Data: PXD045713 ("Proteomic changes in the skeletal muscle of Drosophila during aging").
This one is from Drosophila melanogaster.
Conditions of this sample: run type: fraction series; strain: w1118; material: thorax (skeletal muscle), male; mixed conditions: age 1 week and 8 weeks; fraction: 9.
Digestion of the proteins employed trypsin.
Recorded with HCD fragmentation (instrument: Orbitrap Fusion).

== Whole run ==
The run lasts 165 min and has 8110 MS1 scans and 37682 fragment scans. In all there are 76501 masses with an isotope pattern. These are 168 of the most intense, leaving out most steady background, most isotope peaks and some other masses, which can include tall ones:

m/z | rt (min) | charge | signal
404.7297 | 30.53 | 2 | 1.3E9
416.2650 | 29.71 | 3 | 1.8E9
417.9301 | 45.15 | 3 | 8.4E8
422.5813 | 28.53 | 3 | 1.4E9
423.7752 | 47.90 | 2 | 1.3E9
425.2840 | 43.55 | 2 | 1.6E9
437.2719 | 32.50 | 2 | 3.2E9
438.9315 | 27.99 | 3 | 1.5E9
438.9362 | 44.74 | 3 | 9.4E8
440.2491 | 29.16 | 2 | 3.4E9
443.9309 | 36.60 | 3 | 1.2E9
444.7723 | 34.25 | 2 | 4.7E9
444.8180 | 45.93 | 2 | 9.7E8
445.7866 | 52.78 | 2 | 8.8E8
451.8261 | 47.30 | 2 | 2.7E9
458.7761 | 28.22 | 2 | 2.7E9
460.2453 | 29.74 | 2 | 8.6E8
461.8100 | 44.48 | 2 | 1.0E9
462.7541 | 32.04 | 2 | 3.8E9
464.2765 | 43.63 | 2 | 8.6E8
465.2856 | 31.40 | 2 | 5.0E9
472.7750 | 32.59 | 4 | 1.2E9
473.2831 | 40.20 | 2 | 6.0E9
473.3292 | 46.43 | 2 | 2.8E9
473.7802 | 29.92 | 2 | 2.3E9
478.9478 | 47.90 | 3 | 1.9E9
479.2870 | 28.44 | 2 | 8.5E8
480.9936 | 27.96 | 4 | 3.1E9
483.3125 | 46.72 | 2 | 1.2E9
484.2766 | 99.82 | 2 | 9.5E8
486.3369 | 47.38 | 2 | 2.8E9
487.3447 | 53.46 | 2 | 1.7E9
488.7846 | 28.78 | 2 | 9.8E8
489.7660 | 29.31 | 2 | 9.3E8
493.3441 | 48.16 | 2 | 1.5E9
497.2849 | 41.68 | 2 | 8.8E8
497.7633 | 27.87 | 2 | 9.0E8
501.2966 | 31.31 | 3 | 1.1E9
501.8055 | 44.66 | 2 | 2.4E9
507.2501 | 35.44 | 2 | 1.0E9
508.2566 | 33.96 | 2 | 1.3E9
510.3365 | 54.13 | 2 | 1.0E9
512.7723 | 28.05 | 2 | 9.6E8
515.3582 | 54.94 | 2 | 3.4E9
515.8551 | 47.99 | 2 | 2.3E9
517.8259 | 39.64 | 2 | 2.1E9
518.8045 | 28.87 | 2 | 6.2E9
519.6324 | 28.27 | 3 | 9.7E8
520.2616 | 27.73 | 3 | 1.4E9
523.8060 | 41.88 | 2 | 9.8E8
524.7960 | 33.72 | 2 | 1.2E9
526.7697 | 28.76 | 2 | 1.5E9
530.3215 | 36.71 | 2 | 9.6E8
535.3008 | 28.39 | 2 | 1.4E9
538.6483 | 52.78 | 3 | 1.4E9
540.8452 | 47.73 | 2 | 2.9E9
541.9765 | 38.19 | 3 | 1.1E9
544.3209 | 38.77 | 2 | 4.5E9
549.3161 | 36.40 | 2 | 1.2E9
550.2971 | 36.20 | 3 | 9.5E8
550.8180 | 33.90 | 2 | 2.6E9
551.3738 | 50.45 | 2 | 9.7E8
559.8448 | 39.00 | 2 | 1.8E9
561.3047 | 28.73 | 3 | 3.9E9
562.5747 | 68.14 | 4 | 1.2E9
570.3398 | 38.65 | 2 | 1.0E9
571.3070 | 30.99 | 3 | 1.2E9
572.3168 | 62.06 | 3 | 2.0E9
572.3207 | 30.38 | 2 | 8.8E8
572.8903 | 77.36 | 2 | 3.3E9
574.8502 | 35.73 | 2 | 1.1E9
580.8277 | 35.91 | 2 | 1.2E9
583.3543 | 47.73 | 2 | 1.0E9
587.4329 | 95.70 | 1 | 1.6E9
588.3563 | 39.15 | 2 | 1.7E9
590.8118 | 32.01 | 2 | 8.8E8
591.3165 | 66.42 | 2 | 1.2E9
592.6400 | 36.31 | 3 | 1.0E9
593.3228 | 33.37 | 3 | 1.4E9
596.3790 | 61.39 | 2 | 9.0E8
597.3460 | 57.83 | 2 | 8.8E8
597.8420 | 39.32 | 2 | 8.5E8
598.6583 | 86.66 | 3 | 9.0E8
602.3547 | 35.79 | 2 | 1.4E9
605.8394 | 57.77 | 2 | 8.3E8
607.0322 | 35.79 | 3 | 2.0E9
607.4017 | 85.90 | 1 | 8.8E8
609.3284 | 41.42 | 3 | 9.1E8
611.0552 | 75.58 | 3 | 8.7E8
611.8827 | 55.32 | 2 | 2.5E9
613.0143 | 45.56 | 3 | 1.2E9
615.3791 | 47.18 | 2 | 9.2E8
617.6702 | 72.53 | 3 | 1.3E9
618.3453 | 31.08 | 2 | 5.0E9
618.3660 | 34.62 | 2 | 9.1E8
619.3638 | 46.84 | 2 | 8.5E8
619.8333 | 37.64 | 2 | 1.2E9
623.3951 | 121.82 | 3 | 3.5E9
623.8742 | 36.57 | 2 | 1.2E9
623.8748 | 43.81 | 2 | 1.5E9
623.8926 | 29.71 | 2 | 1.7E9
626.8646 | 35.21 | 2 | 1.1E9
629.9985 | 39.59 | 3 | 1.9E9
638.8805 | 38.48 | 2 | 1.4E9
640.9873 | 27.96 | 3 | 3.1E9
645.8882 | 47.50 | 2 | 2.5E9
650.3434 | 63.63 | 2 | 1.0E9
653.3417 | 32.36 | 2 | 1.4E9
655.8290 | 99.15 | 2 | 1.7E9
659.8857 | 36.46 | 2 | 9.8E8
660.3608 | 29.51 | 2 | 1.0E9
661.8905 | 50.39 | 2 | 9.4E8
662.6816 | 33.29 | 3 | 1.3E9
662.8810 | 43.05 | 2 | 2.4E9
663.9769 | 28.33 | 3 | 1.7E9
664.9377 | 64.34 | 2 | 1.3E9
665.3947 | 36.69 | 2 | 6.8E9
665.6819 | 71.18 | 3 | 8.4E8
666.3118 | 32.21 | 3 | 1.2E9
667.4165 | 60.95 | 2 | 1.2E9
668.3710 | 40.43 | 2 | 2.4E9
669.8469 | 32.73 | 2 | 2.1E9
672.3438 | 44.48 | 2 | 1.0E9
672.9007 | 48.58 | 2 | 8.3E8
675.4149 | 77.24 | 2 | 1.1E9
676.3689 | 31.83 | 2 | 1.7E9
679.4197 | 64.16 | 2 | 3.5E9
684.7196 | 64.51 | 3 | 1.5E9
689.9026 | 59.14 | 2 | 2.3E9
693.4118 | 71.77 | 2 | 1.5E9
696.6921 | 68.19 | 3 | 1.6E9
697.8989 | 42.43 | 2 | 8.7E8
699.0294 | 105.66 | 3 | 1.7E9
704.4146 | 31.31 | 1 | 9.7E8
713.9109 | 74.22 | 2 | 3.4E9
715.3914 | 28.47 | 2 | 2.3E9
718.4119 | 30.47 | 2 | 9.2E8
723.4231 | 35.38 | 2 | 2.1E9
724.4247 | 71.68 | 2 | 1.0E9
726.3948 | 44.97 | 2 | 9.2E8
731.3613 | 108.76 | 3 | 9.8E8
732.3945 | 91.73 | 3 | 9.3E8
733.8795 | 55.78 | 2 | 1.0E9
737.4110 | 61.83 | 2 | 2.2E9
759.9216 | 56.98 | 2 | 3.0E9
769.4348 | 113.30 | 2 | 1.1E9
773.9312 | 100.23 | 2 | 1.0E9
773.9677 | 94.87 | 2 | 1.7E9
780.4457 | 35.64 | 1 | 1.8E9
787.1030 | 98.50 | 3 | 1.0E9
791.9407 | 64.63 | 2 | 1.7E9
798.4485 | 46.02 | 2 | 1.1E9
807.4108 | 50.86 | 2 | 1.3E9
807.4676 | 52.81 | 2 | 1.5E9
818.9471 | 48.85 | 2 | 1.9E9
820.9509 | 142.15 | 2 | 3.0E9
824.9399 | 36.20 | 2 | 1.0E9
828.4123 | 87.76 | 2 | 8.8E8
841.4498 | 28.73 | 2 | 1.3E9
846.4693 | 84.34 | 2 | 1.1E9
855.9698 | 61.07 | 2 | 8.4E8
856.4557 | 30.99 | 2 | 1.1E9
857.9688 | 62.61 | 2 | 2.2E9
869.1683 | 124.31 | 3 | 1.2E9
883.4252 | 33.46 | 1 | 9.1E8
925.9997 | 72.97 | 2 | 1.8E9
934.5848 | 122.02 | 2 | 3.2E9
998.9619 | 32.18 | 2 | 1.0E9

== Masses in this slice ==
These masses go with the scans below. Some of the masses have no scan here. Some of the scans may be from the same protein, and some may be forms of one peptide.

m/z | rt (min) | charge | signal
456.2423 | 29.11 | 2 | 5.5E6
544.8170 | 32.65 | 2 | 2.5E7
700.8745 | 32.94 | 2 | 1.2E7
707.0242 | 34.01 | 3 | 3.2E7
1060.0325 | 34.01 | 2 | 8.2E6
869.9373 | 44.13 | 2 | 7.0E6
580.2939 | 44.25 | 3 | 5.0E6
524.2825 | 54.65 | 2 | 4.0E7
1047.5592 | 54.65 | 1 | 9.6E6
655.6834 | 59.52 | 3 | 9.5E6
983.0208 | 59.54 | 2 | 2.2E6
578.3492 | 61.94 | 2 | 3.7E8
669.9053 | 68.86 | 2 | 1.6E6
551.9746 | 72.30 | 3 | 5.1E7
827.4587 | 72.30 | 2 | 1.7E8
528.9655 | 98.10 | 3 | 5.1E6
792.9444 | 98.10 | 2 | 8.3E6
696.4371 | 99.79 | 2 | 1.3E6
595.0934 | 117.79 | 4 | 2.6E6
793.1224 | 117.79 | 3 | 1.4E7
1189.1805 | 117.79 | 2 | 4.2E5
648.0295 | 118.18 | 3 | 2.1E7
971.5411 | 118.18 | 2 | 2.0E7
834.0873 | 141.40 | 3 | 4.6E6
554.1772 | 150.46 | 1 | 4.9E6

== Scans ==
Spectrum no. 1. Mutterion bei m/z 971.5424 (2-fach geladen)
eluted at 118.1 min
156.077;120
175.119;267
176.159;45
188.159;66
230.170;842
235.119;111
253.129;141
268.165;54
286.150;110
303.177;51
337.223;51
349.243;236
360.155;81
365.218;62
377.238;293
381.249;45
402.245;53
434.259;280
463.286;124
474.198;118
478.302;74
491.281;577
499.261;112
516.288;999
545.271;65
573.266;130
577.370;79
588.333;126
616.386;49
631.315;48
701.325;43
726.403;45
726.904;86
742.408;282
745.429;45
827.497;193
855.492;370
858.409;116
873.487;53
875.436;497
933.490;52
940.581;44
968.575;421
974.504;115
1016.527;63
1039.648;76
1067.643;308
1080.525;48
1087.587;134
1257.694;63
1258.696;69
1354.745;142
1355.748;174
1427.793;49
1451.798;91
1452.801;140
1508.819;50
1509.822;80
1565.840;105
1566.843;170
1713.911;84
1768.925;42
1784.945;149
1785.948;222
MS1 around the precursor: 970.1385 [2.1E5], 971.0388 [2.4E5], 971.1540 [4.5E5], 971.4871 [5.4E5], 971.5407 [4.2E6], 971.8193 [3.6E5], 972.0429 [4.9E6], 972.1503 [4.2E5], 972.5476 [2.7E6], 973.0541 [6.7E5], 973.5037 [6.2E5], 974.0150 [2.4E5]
Rank 1: (tmt)-FGGPPGILVPFDNVQR - 99%
Protein: Flapper, isoform A (flap, Q9W294)
Assigned peaks: 516.29 -> y4 | 230.17 -> cleaved tag | 491.28 -> b3 | 875.44 -> y7 | 968.58 -> b8 | 855.49 -> b7 | 1067.64 -> b9 | 377.24 -> b1 | 742.41 -> b6 | 434.26 -> b2 | 175.12 -> y1 | 349.24 -> a1 | 827.50 -> a7 | 1355.75 -> y12 iso1 | 1566.84 -> y15 iso1 | 1354.75 -> y12 | 1452.80 -> y13 iso1 | 1087.59 -> y9 | 573.27 -> internal PFDNV | 588.33 -> b4 | 463.29 -> a3 | 474.20 -> internal PFDN | 858.41 -> y7-NH3 | 974.50 -> y8 | 499.26 -> y4-NH3 | 286.15 -> y2-NH3 | 1565.84 -> y15 | 1451.80 -> y13 | 360.16 -> internal PFD | 1509.82 -> y14 iso1 | 577.37 -> internal PPGILV | 1039.65 -> a9 | 478.30 -> internal PPGIL | 1258.70 -> y11 iso1 | 1257.69 -> y11 | 365.22 -> internal PPGI | 268.17 -> internal PGI | 402.25 -> y3 | 303.18 -> y2 | 1508.82 -> y14 | 631.32 -> y5 | 381.25 -> internal PGIL | 726.40 -> y13²⁺ | 940.58 -> a8 | 701.33 -> internal PFDNVQ

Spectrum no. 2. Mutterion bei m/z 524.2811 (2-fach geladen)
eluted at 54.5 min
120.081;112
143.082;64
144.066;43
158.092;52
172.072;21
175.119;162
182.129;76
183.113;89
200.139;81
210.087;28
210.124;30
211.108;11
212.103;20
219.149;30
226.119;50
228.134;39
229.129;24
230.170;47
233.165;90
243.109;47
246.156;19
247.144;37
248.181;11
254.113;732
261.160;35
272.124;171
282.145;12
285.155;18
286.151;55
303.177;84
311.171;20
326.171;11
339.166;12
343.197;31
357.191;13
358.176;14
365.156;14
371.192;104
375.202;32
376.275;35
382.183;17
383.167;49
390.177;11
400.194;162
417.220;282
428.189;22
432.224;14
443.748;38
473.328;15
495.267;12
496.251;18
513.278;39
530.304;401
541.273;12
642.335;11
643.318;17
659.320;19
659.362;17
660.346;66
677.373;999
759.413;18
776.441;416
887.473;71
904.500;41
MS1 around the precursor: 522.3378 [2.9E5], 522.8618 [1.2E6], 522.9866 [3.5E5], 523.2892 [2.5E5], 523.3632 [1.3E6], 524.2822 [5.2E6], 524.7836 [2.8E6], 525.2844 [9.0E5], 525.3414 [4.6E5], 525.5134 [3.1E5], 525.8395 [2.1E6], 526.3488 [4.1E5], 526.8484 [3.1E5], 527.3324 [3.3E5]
Rank 1: (ac)-TQVFINGAR - 99%
Protein: Cytidine deaminase (Dmel\CG8360, Q9VLR3)
Assigned peaks: 677.37 -> y6 | 254.11 -> b2-H2O | 776.44 -> y7 | 530.30 -> y5 | 417.22 -> y4 | 272.12 -> b2 | 400.19 -> y4-NH3 | 175.12 -> y1 | 120.08 -> immonium F | 371.19 -> b3 | 233.17 -> internal FI-CO | 303.18 -> y3 | 200.14 -> internal QV-CO | 887.47 -> y8-NH3 | 660.35 -> y6-NH3 | 286.15 -> y3-NH3 | 158.09 -> y1-NH3 | 243.11 -> internal NGA | 144.07 -> b1 | 904.50 -> y8 | 513.28 -> y5-NH3 | 228.13 -> internal QV | 247.14 -> internal VF | 261.16 -> internal FI | 375.20 -> internal QVF | 343.20 -> a3 | 219.15 -> internal VF-CO | 229.13 -> y2-NH3 | 172.07 -> internal NG | 246.16 -> y2 | 285.16 -> internal ING | 759.41 -> y7-NH3 | 432.22 -> internal FING

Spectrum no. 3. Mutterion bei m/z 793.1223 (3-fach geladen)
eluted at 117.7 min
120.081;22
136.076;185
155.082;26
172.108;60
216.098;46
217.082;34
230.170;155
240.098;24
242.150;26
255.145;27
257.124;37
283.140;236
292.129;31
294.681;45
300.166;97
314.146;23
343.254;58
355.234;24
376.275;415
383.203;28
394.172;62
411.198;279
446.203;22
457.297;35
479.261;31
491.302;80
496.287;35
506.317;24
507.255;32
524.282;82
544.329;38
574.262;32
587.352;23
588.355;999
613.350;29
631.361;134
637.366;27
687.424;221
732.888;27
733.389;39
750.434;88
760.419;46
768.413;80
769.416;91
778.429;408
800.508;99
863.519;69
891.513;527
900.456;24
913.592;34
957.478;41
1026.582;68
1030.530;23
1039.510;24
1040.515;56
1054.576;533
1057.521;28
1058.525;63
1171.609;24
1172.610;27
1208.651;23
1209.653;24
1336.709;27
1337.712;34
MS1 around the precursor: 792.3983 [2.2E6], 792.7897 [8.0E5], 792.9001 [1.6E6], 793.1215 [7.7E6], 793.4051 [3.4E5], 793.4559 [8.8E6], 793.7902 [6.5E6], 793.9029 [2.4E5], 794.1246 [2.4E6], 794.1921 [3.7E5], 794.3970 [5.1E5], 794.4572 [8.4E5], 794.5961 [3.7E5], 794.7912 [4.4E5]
Rank 1: (tmt)-LNSSFIYPGQQLLVPDK(tmt) - 99%
Protein: Oxidation resistance protein 1 (mtd, A0A0B4K620)
Assigned peaks: 588.36 -> y3 | 1054.58 -> b7 | 891.51 -> b6 | 376.28 -> y1 | 778.43 -> b5 | 411.20 -> internal PGQQ | 283.14 -> internal PGQ | 687.42 -> y4 | 136.08 -> immonium Y | 230.17 -> cleaved tag | 631.36 -> b4 | 800.51 -> y5 | 750.43 -> a5 | 524.28 -> internal PGQQL | 491.30 -> y2 | 863.52 -> a6 | 1026.58 -> a7 | 343.25 -> b1 | 760.42 -> b5-H2O | 294.68 -> y3²⁺ | 544.33 -> b3 | 257.12 -> internal QQ | 457.30 -> b2 | 913.59 -> y6 | 1337.71 -> b10 iso1 | 613.35 -> b4-H2O | 1336.71 -> b10 | 637.37 -> internal PGQQLL | 155.08 -> internal PG | 242.15 -> internal QL | 355.23 -> internal QLL | 1209.65 -> b9 iso1 | 314.15 -> internal GQQ | 1208.65 -> b9 | 120.08 -> immonium F | 446.20 -> internal YPGQ

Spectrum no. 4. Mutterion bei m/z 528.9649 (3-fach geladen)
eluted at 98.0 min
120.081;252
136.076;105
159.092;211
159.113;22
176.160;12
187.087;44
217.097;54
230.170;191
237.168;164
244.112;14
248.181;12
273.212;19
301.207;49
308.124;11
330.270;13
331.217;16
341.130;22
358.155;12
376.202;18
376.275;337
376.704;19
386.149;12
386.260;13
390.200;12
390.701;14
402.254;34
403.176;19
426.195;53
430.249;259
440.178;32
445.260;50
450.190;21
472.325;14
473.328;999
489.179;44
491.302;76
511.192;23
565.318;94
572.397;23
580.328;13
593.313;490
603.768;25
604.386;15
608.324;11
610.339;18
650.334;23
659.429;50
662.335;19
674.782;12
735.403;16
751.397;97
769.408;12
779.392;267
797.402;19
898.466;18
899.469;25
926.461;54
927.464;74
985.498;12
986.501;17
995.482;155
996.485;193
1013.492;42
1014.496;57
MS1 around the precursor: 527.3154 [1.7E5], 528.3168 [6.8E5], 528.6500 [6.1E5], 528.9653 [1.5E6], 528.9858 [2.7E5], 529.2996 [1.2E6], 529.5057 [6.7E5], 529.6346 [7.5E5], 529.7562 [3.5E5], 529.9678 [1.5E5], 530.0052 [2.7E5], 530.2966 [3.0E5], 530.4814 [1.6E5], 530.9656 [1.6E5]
Rank 1: (tmt)-AEYWFSVPK(tmt) - 99%
Protein: Oxidation resistance protein 1 (mtd, A0A0B4K620)
Assigned peaks: 473.33 -> y2 | 593.31 -> b3 | 376.28 -> y1 | 779.39 -> b4 | 430.25 -> b2 | 120.08 -> immonium F | 159.09 -> immonium W | 996.49 -> b6-H2O iso1 | 230.17 -> cleaved tag | 237.17 -> y2²⁺ | 995.48 -> b6-H2O | 136.08 -> immonium Y | 751.40 -> a4 | 565.32 -> a3 | 926.46 -> b5 | 659.43 -> y4 | 301.21 -> b1 | 1013.49 -> b6 | 402.25 -> a2 | 572.40 -> y3 | 273.21 -> a1 | 898.47 -> a5 | 985.50 -> a6

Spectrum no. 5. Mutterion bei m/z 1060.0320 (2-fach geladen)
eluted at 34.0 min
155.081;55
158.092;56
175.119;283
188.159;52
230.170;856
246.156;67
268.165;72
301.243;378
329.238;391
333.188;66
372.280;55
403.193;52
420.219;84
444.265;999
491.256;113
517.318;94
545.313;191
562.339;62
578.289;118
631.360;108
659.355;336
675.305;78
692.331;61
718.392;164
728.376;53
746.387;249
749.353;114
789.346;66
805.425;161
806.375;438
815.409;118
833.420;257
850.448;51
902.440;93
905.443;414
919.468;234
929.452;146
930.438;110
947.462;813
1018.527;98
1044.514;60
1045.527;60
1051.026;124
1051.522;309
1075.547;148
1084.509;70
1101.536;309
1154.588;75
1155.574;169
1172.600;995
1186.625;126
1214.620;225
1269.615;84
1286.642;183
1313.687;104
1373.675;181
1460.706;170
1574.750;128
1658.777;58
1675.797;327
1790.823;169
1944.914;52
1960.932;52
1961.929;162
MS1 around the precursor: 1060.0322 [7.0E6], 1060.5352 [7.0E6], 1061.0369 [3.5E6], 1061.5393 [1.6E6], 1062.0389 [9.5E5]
Rank 1: (tmt)-VDTNSSNPGIVGGNSASSAR - 99%
Protein: GH22266p (Dmel\CG13907, Q9W0L6)
Assigned peaks: 444.27 -> b2 | 1172.60 -> y13 | 230.17 -> cleaved tag | 947.46 -> b7 | 806.38 -> y9 | 905.44 -> y10 | 329.24 -> b1 | 301.24 -> a1 | 659.36 -> b4 | 1675.80 -> y18 | 1051.52 -> parent-NH3²⁺ | 1101.54 -> b9 | 175.12 -> y1 | 833.42 -> b6 | 746.39 -> b5 | 919.47 -> a7 | 1214.62 -> b10 | 545.31 -> b3 | 1286.64 -> y14 | 1373.68 -> y15 | 1460.71 -> y16 | 1155.57 -> y13-NH3 | 1790.82 -> y19 | 718.39 -> a5 | 805.43 -> a6 | 1075.55 -> y12 | 929.45 -> b7-H2O | 1574.75 -> y17 | 1186.63 -> a10 | 1051.03 -> parent-H2O²⁺ | 578.29 -> y6 | 815.41 -> b6-H2O | 749.35 -> y8 | 491.26 -> y5 | 930.44 -> b7-NH3 | 631.36 -> a4 | 1313.69 -> b11 | 1018.53 -> y11 | 517.32 -> a3 | 420.22 -> y4 | 1269.62 -> y14-NH3 | 675.31 -> y7-NH3 | 1154.59 -> y13-H2O | 268.17 -> internal PGI | 1084.51 -> b9-NH3 | 246.16 -> y2 | 789.35 -> y9-NH3 | 333.19 -> y3 | 692.33 -> y7 | 1045.53 -> b8 iso1 | 1044.51 -> b8 | 1658.78 -> y18-NH3 | 158.09 -> y1-NH3 | 155.08 -> internal PG | 728.38 -> b5-H2O | 403.19 -> y4-NH3

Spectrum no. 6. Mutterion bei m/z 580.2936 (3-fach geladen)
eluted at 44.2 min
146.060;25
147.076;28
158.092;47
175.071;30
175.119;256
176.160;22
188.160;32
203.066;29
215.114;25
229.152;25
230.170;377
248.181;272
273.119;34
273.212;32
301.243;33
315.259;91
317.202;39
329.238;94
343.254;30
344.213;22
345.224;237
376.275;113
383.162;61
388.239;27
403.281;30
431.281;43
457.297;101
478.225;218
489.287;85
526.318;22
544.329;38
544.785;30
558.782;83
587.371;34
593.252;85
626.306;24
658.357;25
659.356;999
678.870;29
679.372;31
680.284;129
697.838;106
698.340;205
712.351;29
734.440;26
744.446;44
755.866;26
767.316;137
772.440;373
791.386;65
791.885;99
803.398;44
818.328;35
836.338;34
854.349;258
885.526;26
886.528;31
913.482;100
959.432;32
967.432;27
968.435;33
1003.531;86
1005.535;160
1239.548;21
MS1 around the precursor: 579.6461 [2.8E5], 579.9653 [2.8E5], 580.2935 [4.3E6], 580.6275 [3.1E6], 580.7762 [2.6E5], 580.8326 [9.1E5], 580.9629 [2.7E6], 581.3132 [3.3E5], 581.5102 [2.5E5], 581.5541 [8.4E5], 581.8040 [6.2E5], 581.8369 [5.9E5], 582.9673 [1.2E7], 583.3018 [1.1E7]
Rank 1: (tmt)-VQSDLLSSSDSTDR - 99%
Protein: Aminopeptidase (CG5839, Q8SWX4)
Assigned peaks: 659.36 -> b4 | 230.17 -> cleaved tag | 772.44 -> b5 | 854.35 -> y8 | 175.12 -> y1 | 478.23 -> y4 | 767.32 -> y7 | 680.28 -> y6 | 457.30 -> b2 | 329.24 -> b1 | 593.25 -> y5 | 158.09 -> y1-NH3 | 744.45 -> a5 | 544.33 -> b3 | 836.34 -> y8-H2O | 273.12 -> y2-NH3 | 968.44 -> y9 iso1 | 301.24 -> a1 | 175.07 -> internal SS | 203.07 -> internal SD | 147.08 -> internal SS-CO | 967.43 -> y9 | 885.53 -> b6 | 526.32 -> b3-H2O

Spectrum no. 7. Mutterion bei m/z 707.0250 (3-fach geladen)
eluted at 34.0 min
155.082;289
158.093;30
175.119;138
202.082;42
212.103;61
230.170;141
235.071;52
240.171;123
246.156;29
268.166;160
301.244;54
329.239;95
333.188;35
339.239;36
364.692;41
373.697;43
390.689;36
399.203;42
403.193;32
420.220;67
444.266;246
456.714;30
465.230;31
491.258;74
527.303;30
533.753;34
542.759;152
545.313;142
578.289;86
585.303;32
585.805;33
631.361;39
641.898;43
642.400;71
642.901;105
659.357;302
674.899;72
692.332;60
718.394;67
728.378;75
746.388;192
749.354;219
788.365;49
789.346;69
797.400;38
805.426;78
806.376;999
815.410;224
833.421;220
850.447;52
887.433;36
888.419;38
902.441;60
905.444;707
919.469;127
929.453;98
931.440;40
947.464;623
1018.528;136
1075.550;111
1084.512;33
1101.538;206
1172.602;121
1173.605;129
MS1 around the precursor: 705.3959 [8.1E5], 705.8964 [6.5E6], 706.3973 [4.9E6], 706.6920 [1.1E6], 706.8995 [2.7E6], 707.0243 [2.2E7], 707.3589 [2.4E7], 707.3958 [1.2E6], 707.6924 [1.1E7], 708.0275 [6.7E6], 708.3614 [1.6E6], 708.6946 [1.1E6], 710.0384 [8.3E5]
The same neutral mass as scan 5, at another charge and at about the same time. Shared peaks include that scan's y6, y7, y8, y9, y10, y11, y12 and y13.
Rank 1: (tmt)-VDTNSSNPGIVGGNSASSAR - 99%
Protein: GH22266p (Dmel\CG13907, Q9W0L6)
Assigned peaks: 806.38 -> y9 | 905.44 -> y10 | 947.46 -> b7 | 659.36 -> b4 | 155.08 -> internal PG | 444.27 -> b2 | 815.41 -> b6-H2O | 833.42 -> b6 | 749.35 -> y8 | 1101.54 -> b9 | 746.39 -> b5 | 268.17 -> internal PGI | 545.31 -> b3 | 230.17 -> cleaved tag | 175.12 -> y1 | 1018.53 -> y11 | 1173.61 -> y13 iso1 | 919.47 -> a7 | 1172.60 -> y13 | 1075.55 -> y12 | 929.45 -> b7-H2O | 329.24 -> b1 | 578.29 -> y6 | 805.43 -> a6 | 728.38 -> b5-H2O | 491.26 -> y5 | 789.35 -> y9-NH3 | 420.22 -> y4 | 718.39 -> a5 | 212.10 -> internal NP | 692.33 -> y7 | 301.24 -> a1 | 788.37 -> y9-H2O | 202.08 -> internal NS | 631.36 -> a4 | 888.42 -> y10-NH3 | 887.43 -> y10-H2O | 333.19 -> y3 | 1084.51 -> b9-NH3 | 403.19 -> y4-NH3 | 527.30 -> b3-H2O | 158.09 -> y1-NH3 | 246.16 -> y2

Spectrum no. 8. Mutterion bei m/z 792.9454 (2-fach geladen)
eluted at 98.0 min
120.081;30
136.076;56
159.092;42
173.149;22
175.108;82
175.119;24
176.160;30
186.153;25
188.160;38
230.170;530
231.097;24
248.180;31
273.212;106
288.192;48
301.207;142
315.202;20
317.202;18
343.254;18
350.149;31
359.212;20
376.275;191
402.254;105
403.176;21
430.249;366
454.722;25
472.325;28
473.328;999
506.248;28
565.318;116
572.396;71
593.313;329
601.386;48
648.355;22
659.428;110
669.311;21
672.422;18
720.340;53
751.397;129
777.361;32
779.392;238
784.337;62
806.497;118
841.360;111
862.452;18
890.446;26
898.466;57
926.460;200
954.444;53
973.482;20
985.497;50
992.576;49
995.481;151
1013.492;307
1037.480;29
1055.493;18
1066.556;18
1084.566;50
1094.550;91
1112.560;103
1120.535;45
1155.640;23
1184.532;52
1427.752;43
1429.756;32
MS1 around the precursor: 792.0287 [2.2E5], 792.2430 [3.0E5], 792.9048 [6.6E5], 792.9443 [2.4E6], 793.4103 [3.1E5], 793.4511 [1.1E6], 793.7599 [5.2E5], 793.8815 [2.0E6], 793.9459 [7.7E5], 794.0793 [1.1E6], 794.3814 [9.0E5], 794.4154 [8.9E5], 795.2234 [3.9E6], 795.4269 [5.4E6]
Same neutral mass as scan 4, in a different charge state and at about the same time. Shared peaks include that scan's b3, b4, b5, b6, y1, y2, y3 and y4.
Rank 1: (tmt)-AEYWFSVPK(tmt) - 99%
Protein: Oxidation resistance protein 1 (mtd, A0A0B4K620)
Assigned peaks: 473.33 -> y2 | 230.17 -> cleaved tag | 430.25 -> b2 | 593.31 -> b3 | 1013.49 -> b6 | 779.39 -> b4 | 926.46 -> b5 | 376.28 -> y1 | 995.48 -> b6-H2O | 301.21 -> b1 | 751.40 -> a4 | 806.50 -> y5 | 565.32 -> a3 | 659.43 -> y4 | 273.21 -> a1 | 402.25 -> a2 | 1112.56 -> b7 | 1094.55 -> b7-H2O | 572.40 -> y3 | 898.47 -> a5 | 136.08 -> immonium Y | 1084.57 -> a7 | 985.50 -> a6 | 992.58 -> y6 | 159.09 -> immonium W | 350.15 -> internal YW | 120.08 -> immonium F | 1155.64 -> y7

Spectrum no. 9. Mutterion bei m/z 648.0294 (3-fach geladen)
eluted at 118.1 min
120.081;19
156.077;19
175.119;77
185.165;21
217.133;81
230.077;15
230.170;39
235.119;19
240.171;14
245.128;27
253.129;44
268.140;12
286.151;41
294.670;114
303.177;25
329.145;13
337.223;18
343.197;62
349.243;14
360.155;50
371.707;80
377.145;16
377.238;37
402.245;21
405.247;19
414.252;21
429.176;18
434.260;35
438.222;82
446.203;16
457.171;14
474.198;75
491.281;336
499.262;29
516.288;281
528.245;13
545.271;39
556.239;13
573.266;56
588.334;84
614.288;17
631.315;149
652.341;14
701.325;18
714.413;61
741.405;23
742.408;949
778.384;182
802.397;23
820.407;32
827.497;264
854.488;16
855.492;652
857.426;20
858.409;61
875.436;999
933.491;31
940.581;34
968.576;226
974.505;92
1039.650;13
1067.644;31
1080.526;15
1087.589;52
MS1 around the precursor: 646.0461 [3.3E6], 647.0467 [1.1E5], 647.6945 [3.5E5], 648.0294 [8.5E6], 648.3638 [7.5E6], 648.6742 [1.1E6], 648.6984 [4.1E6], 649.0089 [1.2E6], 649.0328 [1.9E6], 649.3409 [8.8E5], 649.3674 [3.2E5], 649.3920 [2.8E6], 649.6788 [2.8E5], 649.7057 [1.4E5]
The same neutral mass as scan 1, at another charge and at about the same time. The peaks in common include that scan's y1, y2, y3, y4, y5, y7, y8 and y9.
Rank 1: (tmt)-FGGPPGILVPFDNVQR - 99%
Protein: Flapper, isoform A (flap, Q9W294)
Assigned peaks: 875.44 -> y7 | 742.41 -> b6 | 855.49 -> b7 | 491.28 -> b3 | 516.29 -> y4 | 827.50 -> a7 | 968.58 -> b8 | 778.38 -> y6 | 631.32 -> y5 | 974.51 -> y8 | 588.33 -> b4 | 438.22 -> y7²⁺ | 217.13 -> internal PF-CO | 175.12 -> y1 | 474.20 -> internal PFDN | 858.41 -> y7-NH3 | 714.41 -> a6 | 573.27 -> internal PFDNV | 1087.59 -> y9 | 360.16 -> internal PFD | 286.15 -> y2-NH3 | 230.17 -> cleaved tag | 377.24 -> b1 | 434.26 -> b2 | 940.58 -> a8 | 1067.64 -> b9 | 499.26 -> y4-NH3 | 245.13 -> internal PF | 303.18 -> y2 | 402.25 -> y3 | 857.43 -> y7-H2O | 120.08 -> immonium F | 701.33 -> internal PFDNVQ | 614.29 -> y5-NH3 | 377.15 -> internal FDN | 230.08 -> internal DN | 349.24 -> a1 | 1039.65 -> a9 | 329.15 -> internal DNV

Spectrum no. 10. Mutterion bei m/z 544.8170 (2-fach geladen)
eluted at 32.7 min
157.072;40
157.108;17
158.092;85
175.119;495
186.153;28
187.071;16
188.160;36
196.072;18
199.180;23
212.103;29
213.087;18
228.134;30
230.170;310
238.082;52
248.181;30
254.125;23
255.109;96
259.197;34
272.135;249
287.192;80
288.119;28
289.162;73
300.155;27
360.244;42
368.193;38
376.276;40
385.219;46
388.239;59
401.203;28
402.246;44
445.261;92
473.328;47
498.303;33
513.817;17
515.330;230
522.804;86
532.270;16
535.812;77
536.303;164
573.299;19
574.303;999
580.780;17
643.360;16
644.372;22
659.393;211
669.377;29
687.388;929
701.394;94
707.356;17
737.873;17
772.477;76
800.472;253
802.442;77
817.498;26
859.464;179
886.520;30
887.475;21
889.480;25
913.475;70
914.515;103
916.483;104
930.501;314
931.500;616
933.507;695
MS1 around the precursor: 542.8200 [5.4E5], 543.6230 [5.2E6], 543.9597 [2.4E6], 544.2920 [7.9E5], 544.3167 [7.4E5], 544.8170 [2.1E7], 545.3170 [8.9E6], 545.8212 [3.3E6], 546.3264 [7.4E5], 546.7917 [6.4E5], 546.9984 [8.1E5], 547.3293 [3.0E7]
Rank 1: (tmt)-GTGELINR - 99%
Protein: LD18126p (EG:171D11.2, Q8SWW9)
Assigned peaks: 574.30 -> b4 | 687.39 -> b5 | 175.12 -> y1 | 230.17 -> cleaved tag | 800.47 -> b6 | 272.14 -> y2-NH3 | 515.33 -> y4 | 659.39 -> a5 | 536.30 -> parent-NH3²⁺ | 914.52 -> b7 | 701.39 -> y6 | 445.26 -> b3 | 158.09 -> y1-NH3 | 287.19 -> b1 | 802.44 -> y7 | 535.81 -> parent-H2O²⁺ | 772.48 -> a6 | 289.16 -> y2 | 388.24 -> b2 | 385.22 -> y3-NH3 | 402.25 -> y3 | 360.24 -> a2 | 259.20 -> a1 | 498.30 -> y4-NH3 | 886.52 -> a7 | 228.13 -> internal IN | 669.38 -> b5-H2O | 288.12 -> internal TGE | 401.20 -> internal TGEL | 300.16 -> internal GEL | 644.37 -> y5 | 157.11 -> y1-H2O | 187.07 -> internal GE

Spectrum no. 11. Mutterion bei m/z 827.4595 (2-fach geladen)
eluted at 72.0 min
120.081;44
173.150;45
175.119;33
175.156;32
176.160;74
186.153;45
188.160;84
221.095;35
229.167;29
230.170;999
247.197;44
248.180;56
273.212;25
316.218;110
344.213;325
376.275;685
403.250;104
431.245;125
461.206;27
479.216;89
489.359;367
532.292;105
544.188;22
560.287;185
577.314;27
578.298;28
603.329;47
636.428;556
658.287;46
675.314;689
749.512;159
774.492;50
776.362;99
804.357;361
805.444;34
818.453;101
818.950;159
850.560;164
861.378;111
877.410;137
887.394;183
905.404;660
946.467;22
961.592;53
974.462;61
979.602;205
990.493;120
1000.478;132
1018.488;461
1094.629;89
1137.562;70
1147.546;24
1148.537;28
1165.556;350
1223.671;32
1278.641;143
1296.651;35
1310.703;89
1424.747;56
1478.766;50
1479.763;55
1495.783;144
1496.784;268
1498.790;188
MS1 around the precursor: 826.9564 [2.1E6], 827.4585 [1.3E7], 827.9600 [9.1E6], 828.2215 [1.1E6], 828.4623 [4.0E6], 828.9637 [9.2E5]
Rank 1: (tmt)-NSEDETIFLK(tmt) - 99%
Protein: GEO11412p1 (Dmel\CG15201, Q9VZ24)
Assigned peaks: 230.17 -> cleaved tag | 675.31 -> b4 | 376.28 -> y1 | 905.40 -> b6 | 636.43 -> y3 | 1018.49 -> b7 | 489.36 -> y2 | 804.36 -> b5 | 1165.56 -> b8 | 344.21 -> b1 | 979.60 -> y6 | 560.29 -> b3 | 887.39 -> b6-H2O | 850.56 -> y5 | 749.51 -> y4 | 818.95 -> parent-NH3²⁺ | 1278.64 -> b9 | 877.41 -> a6 | 1000.48 -> b7-H2O | 431.25 -> b2 | 990.49 -> a7 | 316.22 -> a1 | 532.29 -> a3 | 403.25 -> a2 | 818.45 -> parent-H2O²⁺ | 776.36 -> a5 | 1094.63 -> y7 | 1310.70 -> y9 | 1137.56 -> a8 | 961.59 -> y6-H2O | 603.33 -> y8-H2O²⁺ | 658.29 -> b4-NH3 | 120.08 -> immonium F | 1223.67 -> y8 | 1148.54 -> b8-NH3 | 1147.55 -> b8-H2O

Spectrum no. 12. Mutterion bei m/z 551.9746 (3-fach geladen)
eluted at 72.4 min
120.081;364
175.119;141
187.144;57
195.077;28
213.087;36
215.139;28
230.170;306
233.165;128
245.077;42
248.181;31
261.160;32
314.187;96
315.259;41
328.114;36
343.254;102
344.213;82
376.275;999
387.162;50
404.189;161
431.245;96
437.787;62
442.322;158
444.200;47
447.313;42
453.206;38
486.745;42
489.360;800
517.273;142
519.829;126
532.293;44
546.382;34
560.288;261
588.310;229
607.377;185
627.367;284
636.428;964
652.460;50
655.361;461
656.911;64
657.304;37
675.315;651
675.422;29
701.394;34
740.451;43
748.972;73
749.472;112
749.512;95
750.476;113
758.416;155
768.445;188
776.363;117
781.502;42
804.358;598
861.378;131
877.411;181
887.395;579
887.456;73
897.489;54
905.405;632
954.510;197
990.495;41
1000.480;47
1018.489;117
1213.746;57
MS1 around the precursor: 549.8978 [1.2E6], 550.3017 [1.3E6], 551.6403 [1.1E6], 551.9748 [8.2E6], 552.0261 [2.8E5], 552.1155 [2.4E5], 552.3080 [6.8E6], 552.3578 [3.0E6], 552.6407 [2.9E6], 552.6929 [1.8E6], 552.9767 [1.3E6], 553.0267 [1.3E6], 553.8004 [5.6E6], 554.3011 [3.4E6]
Same neutral mass as scan 11, at another charge and at about the same time. Shared peaks include that scan's b4, b5, b6, b7, y1, y2, y3 and y4.
Rank 1: (tmt)-NSEDETIFLK(tmt) - 99%
Protein: GEO11412p1 (Dmel\CG15201, Q9VZ24)
Assigned peaks: 376.28 -> y1 | 636.43 -> y3 | 489.36 -> y2 | 675.32 -> b4 | 905.41 -> b6 | 804.36 -> b5 | 887.40 -> b6-H2O | 120.08 -> immonium F | 230.17 -> cleaved tag | 560.29 -> b3 | 877.41 -> a6 | 233.17 -> internal IF-CO | 776.36 -> a5 | 1018.49 -> b7 | 431.25 -> b2 | 749.51 -> y4 | 344.21 -> b1 | 187.14 -> internal TI-CO | 1000.48 -> b7-H2O | 532.29 -> a3 | 245.08 -> internal ED | 990.50 -> a7 | 657.30 -> b4-H2O | 261.16 -> internal IF | 215.14 -> internal TI

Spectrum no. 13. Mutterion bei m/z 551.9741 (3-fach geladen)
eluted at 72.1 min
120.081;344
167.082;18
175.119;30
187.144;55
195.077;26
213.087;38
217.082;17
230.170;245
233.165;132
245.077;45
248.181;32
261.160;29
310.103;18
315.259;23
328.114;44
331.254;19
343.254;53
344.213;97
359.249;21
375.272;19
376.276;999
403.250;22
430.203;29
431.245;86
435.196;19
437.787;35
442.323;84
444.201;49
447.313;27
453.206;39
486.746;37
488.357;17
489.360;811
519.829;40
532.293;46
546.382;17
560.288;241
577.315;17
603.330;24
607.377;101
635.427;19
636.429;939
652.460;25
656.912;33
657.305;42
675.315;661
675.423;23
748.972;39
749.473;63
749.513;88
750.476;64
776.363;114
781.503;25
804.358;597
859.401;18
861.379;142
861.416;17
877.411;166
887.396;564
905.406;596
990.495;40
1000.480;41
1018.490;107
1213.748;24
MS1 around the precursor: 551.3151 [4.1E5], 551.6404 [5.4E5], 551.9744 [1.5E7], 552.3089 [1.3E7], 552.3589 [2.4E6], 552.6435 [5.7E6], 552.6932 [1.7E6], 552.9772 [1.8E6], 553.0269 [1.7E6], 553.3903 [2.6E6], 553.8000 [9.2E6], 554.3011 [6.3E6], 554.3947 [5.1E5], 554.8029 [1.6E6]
The same precursor as scan 12 and at about the same time. Shared peaks include scan 12's b4, b5, b6, b7, y1, y2, y3 and y4.
Rank 1: (tmt)-NSEDETIFLK(tmt) - 99%
Protein: GEO11412p1 (Dmel\CG15201, Q9VZ24)
Assigned peaks: 376.28 -> y1 | 636.43 -> y3 | 489.36 -> y2 | 675.32 -> b4 | 804.36 -> b5 | 905.41 -> b6 | 887.40 -> b6-H2O | 120.08 -> immonium F | 230.17 -> cleaved tag | 560.29 -> b3 | 877.41 -> a6 | 233.17 -> internal IF-CO | 776.36 -> a5 | 1018.49 -> b7 | 344.21 -> b1 | 749.51 -> y4 | 431.25 -> b2 | 532.29 -> a3 | 245.08 -> internal ED | 657.31 -> b4-H2O | 1000.48 -> b7-H2O | 990.50 -> a7 | 261.16 -> internal IF | 603.33 -> y8-H2O²⁺ | 403.25 -> a2 | 359.25 -> y1-NH3 | 217.08 -> internal SE

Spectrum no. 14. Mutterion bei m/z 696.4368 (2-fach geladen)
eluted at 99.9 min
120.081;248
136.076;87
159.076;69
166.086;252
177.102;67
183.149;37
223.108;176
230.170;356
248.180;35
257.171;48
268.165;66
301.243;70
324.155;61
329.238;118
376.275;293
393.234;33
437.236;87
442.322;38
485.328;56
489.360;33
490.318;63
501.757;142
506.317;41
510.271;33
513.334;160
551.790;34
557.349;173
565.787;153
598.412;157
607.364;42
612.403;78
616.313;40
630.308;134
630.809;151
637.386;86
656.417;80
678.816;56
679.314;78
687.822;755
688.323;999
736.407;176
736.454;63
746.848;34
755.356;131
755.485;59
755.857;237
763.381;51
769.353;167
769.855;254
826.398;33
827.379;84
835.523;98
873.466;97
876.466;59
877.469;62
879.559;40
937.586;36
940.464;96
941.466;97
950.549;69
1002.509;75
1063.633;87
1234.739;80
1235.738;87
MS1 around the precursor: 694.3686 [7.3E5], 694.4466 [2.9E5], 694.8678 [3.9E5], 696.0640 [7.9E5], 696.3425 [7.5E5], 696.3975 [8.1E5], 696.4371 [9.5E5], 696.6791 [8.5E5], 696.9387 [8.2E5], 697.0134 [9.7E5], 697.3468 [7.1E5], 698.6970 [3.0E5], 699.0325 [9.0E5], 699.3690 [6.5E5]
Rank 1: (tmt)-VIDVVFNK(tmt) - 99%
Protein: LD18126p (EG:171D11.2, Q8SWW9)
Assigned peaks: 230.17 -> cleaved tag | 376.28 -> y1 | 120.08 -> immonium F | 557.35 -> b3 | 329.24 -> b1 | 835.52 -> y5 | 1063.63 -> y7 | 637.39 -> y3 | 656.42 -> b4 | 301.24 -> a1 | 950.55 -> y6 | 736.45 -> y4 | 490.32 -> y2 | 755.49 -> b5 | 442.32 -> b2

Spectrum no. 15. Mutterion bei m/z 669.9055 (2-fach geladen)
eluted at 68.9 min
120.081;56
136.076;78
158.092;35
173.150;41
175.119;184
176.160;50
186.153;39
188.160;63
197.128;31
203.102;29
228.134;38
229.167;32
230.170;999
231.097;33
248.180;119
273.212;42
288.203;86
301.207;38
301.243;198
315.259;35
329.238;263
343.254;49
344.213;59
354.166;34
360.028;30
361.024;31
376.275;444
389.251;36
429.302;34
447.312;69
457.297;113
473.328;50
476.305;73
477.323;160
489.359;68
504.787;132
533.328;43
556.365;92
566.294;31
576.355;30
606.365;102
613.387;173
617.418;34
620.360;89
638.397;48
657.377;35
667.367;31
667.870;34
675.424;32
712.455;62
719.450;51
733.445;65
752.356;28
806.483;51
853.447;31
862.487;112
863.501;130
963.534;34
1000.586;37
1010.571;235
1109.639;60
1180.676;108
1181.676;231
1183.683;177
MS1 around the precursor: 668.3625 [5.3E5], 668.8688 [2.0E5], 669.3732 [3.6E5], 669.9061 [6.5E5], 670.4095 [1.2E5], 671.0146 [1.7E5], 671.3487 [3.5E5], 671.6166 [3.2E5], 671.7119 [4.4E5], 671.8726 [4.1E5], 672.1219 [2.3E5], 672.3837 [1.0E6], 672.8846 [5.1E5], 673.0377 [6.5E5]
Rank 1: (tmt)-VFGSLETK(tmt) - 99%
Protein: Voltage-dependent anion-selective channel (porin, Q94920)
Assigned peaks: 230.17 -> cleaved tag | 376.28 -> y1 | 329.24 -> b1 | 1010.57 -> y7 | 301.24 -> a1 | 477.32 -> y2 | 863.50 -> y6 | 862.49 -> b6 | 606.37 -> y3 | 620.36 -> b4 | 476.31 -> b2 | 733.45 -> b5 | 120.08 -> immonium F | 719.45 -> y4 | 806.48 -> y5 | 533.33 -> b3 | 963.53 -> b7

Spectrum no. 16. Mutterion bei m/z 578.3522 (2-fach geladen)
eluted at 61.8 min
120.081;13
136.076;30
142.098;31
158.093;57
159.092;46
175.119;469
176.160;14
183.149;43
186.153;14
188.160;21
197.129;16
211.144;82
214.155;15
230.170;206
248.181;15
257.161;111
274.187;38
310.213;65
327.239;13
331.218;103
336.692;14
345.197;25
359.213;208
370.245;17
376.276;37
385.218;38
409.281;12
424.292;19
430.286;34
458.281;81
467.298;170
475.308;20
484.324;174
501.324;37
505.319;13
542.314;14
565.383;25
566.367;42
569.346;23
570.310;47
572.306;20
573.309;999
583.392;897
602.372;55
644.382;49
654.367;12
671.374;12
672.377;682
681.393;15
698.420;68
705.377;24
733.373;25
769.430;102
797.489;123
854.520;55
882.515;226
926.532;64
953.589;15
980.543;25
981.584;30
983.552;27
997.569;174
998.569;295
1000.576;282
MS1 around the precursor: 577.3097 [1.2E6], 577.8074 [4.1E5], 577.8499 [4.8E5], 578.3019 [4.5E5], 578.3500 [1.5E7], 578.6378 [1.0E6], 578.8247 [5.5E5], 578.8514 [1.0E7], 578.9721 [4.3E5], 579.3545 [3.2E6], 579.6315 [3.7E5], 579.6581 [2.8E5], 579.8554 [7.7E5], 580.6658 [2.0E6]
Rank 1: (tmt)-EVDVPLVR - 99%
Protein: V-type proton ATPase subunit E (Vha26, P54611)
Assigned peaks: 573.31 -> b3 | 583.39 -> y5 | 672.38 -> b4 | 175.12 -> y1 | 882.52 -> b6 | 359.21 -> b1 | 230.17 -> cleaved tag | 484.32 -> y4 | 467.30 -> y4-NH3 | 797.49 -> y7 | 257.16 -> y2-NH3 | 331.22 -> a1 | 769.43 -> b5 | 211.14 -> internal PL | 458.28 -> b2 | 698.42 -> y6 | 310.21 -> internal VPL | 158.09 -> y1-NH3 | 854.52 -> a6 | 644.38 -> a4 | 183.15 -> internal PL-CO | 566.37 -> y5-NH3 | 274.19 -> y2 | 430.29 -> a2 | 981.58 -> b7 | 569.35 -> parent-H2O²⁺ | 370.25 -> y3-NH3 | 197.13 -> internal VP | 953.59 -> a7 | 681.39 -> y6-NH3 | 409.28 -> internal VPLV | 654.37 -> b4-H2O

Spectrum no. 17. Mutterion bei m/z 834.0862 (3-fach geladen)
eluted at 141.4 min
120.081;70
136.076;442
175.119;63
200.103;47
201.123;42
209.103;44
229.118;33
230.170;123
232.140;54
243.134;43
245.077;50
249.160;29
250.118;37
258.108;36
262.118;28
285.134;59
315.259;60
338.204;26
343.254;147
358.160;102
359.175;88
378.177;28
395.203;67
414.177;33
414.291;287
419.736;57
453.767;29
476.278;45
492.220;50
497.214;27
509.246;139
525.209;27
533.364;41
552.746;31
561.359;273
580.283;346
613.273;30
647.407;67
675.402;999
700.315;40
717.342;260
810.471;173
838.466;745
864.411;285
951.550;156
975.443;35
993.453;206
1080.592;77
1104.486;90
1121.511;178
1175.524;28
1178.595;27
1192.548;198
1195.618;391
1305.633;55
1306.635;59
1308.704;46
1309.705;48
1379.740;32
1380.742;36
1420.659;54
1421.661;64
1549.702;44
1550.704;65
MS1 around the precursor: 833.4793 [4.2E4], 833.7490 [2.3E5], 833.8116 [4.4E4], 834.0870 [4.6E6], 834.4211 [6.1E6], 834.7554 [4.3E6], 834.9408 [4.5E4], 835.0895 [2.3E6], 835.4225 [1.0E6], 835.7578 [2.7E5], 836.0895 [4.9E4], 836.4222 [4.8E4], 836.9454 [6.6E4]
Rank 1: (tmt)-LAFNYLEDLAQEFHANYGR - 99%
Protein: Secretory 22, isoform B (Sec22, M9PGI6)
Assigned peaks: 675.40 -> b4 | 838.47 -> b5 | 136.08 -> immonium Y | 1195.62 -> b8 | 580.28 -> y5 | 414.29 -> b2 | 864.41 -> y7 | 561.36 -> b3 | 717.34 -> y6 | 993.45 -> y8 | 1192.55 -> y10 | 1121.51 -> y9 | 810.47 -> a5 | 951.55 -> b6 | 343.25 -> b1 | 509.25 -> y4 | 230.17 -> cleaved tag | 358.16 -> internal LED | 1104.49 -> y9-NH3 | 359.18 -> y6²⁺ | 1080.59 -> b7 | 120.08 -> immonium F | 395.20 -> y3 | 647.41 -> a4 | 1550.70 -> y13 iso1 | 1421.66 -> y12 iso1 | 175.12 -> y1 | 315.26 -> a1 | 1306.64 -> y11 iso1 | 285.13 -> internal FH | 1305.63 -> y11 | 232.14 -> y2 | 1420.66 -> y12 | 245.08 -> internal ED | 492.22 -> y4-NH3 | 1309.71 -> b9 iso1 | 200.10 -> internal AQ | 1308.70 -> b9 | 209.10 -> internal HA | 1549.70 -> y13 | 243.13 -> internal LE | 201.12 -> internal DL-CO | 533.36 -> a3 | 700.32 -> y6-NH3 | 258.11 -> internal QE | 1380.74 -> b10 iso1 | 975.44 -> y8-H2O | 229.12 -> internal DL | 414.18 -> internal EFH | 1379.74 -> b10 | 552.75 -> y9-NH3²⁺ | 1175.52 -> y10-NH3 | 378.18 -> y3-NH3 | 262.12 -> internal FN | 1178.60 -> b8-NH3

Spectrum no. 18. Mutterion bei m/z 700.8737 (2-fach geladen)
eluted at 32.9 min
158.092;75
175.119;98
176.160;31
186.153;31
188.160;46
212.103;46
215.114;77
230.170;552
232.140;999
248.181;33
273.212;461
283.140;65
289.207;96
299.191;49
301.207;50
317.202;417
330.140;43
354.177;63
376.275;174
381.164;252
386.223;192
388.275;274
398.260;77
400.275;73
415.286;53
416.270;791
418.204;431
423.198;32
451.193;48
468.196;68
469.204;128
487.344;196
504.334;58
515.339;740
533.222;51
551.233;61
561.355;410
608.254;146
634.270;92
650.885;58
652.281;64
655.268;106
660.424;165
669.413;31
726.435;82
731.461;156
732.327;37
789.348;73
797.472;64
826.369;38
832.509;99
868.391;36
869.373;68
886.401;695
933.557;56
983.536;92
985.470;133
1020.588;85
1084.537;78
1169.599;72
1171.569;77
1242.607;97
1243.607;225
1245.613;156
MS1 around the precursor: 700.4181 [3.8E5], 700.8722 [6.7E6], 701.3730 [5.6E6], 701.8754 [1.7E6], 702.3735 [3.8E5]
Rank 1: (tmt)-SVVPGGAADADGR - 99%
Protein: LD24616p (cno, Q95TT5)
Assigned peaks: 232.14 -> y2 | 416.27 -> b2 | 515.34 -> b3 | 886.40 -> y10 | 230.17 -> cleaved tag | 418.20 -> y4 | 317.20 -> b1 | 388.28 -> a2 | 487.34 -> a3 | 985.47 -> y11 | 469.20 -> internal PGGAAD | 175.12 -> y1 | 289.21 -> a1 | 983.54 -> b9 | 726.44 -> b6 | 1084.54 -> y12 | 215.11 -> y2-NH3 | 398.26 -> b2-H2O | 158.09 -> y1-NH3 | 789.35 -> y9 | 1169.60 -> b11 | 869.37 -> y10-NH3 | 283.14 -> internal PGGA | 797.47 -> b7 | 354.18 -> internal PGGAA | 212.10 -> internal PGG | 330.14 -> y3-NH3 | 732.33 -> y8 | 868.39 -> y10-H2O | 669.41 -> b5

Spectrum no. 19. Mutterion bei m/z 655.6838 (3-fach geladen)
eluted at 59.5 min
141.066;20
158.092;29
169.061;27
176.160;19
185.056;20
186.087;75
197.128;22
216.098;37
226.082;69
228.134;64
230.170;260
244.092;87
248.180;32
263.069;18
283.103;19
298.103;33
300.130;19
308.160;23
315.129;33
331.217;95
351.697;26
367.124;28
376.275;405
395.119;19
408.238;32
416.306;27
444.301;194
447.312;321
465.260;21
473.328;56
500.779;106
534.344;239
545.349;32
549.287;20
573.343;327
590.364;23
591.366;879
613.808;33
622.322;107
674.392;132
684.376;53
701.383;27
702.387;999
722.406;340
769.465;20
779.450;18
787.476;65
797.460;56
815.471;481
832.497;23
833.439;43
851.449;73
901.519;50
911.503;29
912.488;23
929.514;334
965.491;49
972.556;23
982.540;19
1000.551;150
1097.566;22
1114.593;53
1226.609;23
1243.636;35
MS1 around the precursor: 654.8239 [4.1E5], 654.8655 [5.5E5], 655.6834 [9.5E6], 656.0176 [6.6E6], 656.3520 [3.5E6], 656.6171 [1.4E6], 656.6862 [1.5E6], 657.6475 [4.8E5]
Rank 1: (tmt)-TIEELNANEMGSAK(tmt) - 99%
Protein: Cathepsin F (CtsF, Q9VN93)
Assigned peaks: 702.39 -> b4 | 591.37 -> y4 | 815.47 -> b5 | 376.28 -> y1 | 722.41 -> y5 | 929.51 -> b6 | 573.34 -> b3 | 447.31 -> y2 | 230.17 -> cleaved tag | 534.34 -> y3 | 444.30 -> b2 | 1000.55 -> b7 | 674.39 -> a4 | 331.22 -> b1 | 244.09 -> internal NE | 186.09 -> internal NA | 851.45 -> y6 | 226.08 -> internal NE-H2O | 787.48 -> a5 | 228.13 -> internal LN | 797.46 -> b5-H2O | 684.38 -> b4-H2O | 1114.59 -> b8 | 901.52 -> a6 | 965.49 -> y7 | 833.44 -> y6-H2O | 216.10 -> internal GSA | 1243.64 -> b9 | 315.13 -> internal ANE | 545.35 -> a3 | 158.09 -> internal NA-CO | 911.50 -> b6-H2O | 416.31 -> a2 | 912.49 -> b6-NH3 | 1226.61 -> b9-NH3 | 972.56 -> a7 | 1097.57 -> b8-NH3 | 982.54 -> b7-H2O | 300.13 -> internal NAN

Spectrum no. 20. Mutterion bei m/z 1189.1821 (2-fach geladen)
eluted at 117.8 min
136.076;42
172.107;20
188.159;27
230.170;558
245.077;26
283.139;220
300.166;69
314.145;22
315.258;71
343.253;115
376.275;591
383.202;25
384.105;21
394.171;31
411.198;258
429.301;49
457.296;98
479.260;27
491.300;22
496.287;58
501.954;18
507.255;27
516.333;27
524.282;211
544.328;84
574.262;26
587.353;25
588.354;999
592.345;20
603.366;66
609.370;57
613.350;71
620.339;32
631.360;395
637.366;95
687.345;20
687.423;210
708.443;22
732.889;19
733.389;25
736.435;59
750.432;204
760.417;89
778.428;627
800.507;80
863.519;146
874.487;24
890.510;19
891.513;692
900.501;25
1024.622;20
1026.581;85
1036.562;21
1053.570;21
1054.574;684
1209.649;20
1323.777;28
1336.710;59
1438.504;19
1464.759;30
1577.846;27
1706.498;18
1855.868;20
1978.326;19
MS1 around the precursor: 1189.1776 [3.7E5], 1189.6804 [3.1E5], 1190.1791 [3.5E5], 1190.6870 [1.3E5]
Same neutral mass as scan 3, at another charge and at about the same time. Shared peaks include scan 3's b6, b7, b10, y1, y2, y3, y4 and y5.
Rank 1: (tmt)-LNSSFIYPGQQLLVPDK(tmt) - 99%
Protein: Oxidation resistance protein 1 (mtd, A0A0B4K620)
Assigned peaks: 588.35 -> y3 | 891.51 -> b6 | 1054.57 -> b7 | 778.43 -> b5 | 376.28 -> y1 | 230.17 -> cleaved tag | 631.36 -> b4 | 411.20 -> internal PGQQ | 283.14 -> internal PGQ | 524.28 -> internal PGQQL | 687.42 -> y4 | 750.43 -> a5 | 863.52 -> a6 | 343.25 -> b1 | 457.30 -> b2 | 637.37 -> internal PGQQLL | 760.42 -> b5-H2O | 1026.58 -> a7 | 544.33 -> b3 | 800.51 -> y5 | 613.35 -> b4-H2O | 315.26 -> a1 | 603.37 -> a4 | 1336.71 -> b10 | 429.30 -> a2 | 136.08 -> immonium Y | 1464.76 -> b11 | 1323.78 -> y10 | 1577.85 -> b12 | 516.33 -> a3 | 874.49 -> b6-NH3 | 491.30 -> y2 | 314.15 -> internal GQQ | 1036.56 -> b7-H2O | 1024.62 -> y7-NH3

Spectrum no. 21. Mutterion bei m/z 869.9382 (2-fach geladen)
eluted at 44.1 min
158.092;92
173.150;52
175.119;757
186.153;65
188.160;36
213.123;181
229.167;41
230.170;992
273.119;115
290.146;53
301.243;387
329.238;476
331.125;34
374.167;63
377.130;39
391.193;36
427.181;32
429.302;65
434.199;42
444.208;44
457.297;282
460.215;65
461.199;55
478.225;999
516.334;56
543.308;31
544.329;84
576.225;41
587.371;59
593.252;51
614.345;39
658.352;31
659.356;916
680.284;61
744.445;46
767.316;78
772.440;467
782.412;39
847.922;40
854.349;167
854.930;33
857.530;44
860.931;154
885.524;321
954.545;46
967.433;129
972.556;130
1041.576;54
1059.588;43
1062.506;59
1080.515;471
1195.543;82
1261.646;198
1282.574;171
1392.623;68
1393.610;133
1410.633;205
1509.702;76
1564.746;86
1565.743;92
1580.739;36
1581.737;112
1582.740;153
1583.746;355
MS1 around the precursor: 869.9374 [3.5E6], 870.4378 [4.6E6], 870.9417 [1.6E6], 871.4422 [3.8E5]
Same neutral mass as scan 6, in a different charge state and at about the same time. The peaks in common include that scan's b6, y1, y4, y5, y6, y7, y8 and y9.
Rank 1: (tmt)-VQSDLLSSSDSTDR - 99%
Protein: Aminopeptidase (CG5839, Q8SWX4)
Assigned peaks: 478.23 -> y4 | 230.17 -> cleaved tag | 659.36 -> b4 | 175.12 -> y1 | 329.24 -> b1 | 1080.52 -> y10 | 772.44 -> b5 | 301.24 -> a1 | 885.52 -> b6 | 457.30 -> b2 | 1410.63 -> y13 | 1261.65 -> b10 | 1282.57 -> y12 | 854.35 -> y8 | 860.93 -> parent-H2O²⁺ | 1393.61 -> y13-NH3 | 972.56 -> b7 | 967.43 -> y9 | 273.12 -> y2-NH3 | 1565.74 -> b13 iso1 | 158.09 -> y1-NH3 | 1564.75 -> b13 | 544.33 -> b3 | 1195.54 -> y11 | 767.32 -> y7 | 1392.62 -> y13-H2O | 429.30 -> a2 | 460.22 -> y4-H2O | 374.17 -> y3-NH3 | 680.28 -> y6 | 1062.51 -> y10-H2O | 516.33 -> a3 | 461.20 -> y4-NH3 | 1041.58 -> b8-H2O | 290.15 -> y2 | 593.25 -> y5 | 744.45 -> a5 | 954.55 -> b7-H2O | 857.53 -> a6 | 444.21 -> internal QSDL | 1059.59 -> b8 | 576.23 -> y5-NH3 | 377.13 -> internal SSSD | 391.19 -> y3 | 331.13 -> internal QSD

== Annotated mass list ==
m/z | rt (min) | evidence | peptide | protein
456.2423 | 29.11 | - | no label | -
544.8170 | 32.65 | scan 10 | (tmt)-GTGELINR | EG:171D11.2
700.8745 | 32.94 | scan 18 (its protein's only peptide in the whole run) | (tmt)-SVVPGGAADADGR | cno (rests on one peptide)
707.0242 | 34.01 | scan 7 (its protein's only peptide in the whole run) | (tmt)-VDTNSSNPGIVGGNSASSAR | GH22266p (Q9W0L6) (rests on one peptide)
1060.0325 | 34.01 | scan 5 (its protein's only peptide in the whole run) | (tmt)-VDTNSSNPGIVGGNSASSAR | GH22266p (Q9W0L6) (rests on one peptide)
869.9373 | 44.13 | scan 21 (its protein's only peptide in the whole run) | (tmt)-VQSDLLSSSDSTDR | Aminopeptidase (Q8SWX4) (rests on one peptide)
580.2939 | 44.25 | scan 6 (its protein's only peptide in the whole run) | (tmt)-VQSDLLSSSDSTDR | Aminopeptidase (Q8SWX4) (rests on one peptide)
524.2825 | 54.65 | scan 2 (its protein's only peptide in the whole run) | (ac)-TQVFINGAR | Cytidine deaminase (Q9VLR3) (rests on one peptide)
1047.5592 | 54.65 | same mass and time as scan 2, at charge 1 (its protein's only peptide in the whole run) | (ac)-TQVFINGAR | Cytidine deaminase (Q9VLR3) (rests on one peptide)
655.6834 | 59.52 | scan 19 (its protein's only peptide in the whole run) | (tmt)-TIEELNANEMGSAK(tmt) | CtsF (rests on one peptide)
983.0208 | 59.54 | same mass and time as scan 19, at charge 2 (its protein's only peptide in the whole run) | (tmt)-TIEELNANEMGSAK(tmt) | CtsF (rests on one peptide)
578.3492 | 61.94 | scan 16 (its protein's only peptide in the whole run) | (tmt)-EVDVPLVR | Vha26 (rests on one peptide)
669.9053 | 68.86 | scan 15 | (tmt)-VFGSLETK(tmt) | porin
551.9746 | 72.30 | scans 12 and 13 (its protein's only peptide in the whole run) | (tmt)-NSEDETIFLK(tmt) | GEO11412p1 (Q9VZ24) (rests on one peptide)
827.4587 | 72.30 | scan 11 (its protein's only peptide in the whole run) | (tmt)-NSEDETIFLK(tmt) | GEO11412p1 (Q9VZ24) (rests on one peptide)
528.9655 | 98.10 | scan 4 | (tmt)-AEYWFSVPK(tmt) | mtd
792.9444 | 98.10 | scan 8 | (tmt)-AEYWFSVPK(tmt) | mtd
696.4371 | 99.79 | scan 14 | (tmt)-VIDVVFNK(tmt) | EG:171D11.2
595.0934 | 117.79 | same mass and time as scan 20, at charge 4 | (tmt)-LNSSFIYPGQQLLVPDK(tmt) | mtd
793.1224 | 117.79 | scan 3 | (tmt)-LNSSFIYPGQQLLVPDK(tmt) | mtd
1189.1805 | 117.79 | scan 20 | (tmt)-LNSSFIYPGQQLLVPDK(tmt) | mtd
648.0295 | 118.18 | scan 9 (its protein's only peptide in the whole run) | (tmt)-FGGPPGILVPFDNVQR | flap (rests on one peptide)
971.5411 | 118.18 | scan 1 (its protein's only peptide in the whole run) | (tmt)-FGGPPGILVPFDNVQR | flap (rests on one peptide)
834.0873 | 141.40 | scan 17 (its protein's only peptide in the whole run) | (tmt)-LAFNYLEDLAQEFHANYGR | Sec22 (rests on one peptide)
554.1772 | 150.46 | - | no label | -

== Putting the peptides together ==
- Scans 3, 4, 8 and 20: 2 peptides of Oxidation resistance protein 1 (mtd, A0A0B4K620). These scans cover residues 357-373 and 1042-1050 of its 1344 residues.
- Scans 10 and 14: 2 peptides of LD18126p (EG:171D11.2, Q8SWW9). These scans cover residues 147-154 and 221-228 of its 692 residues.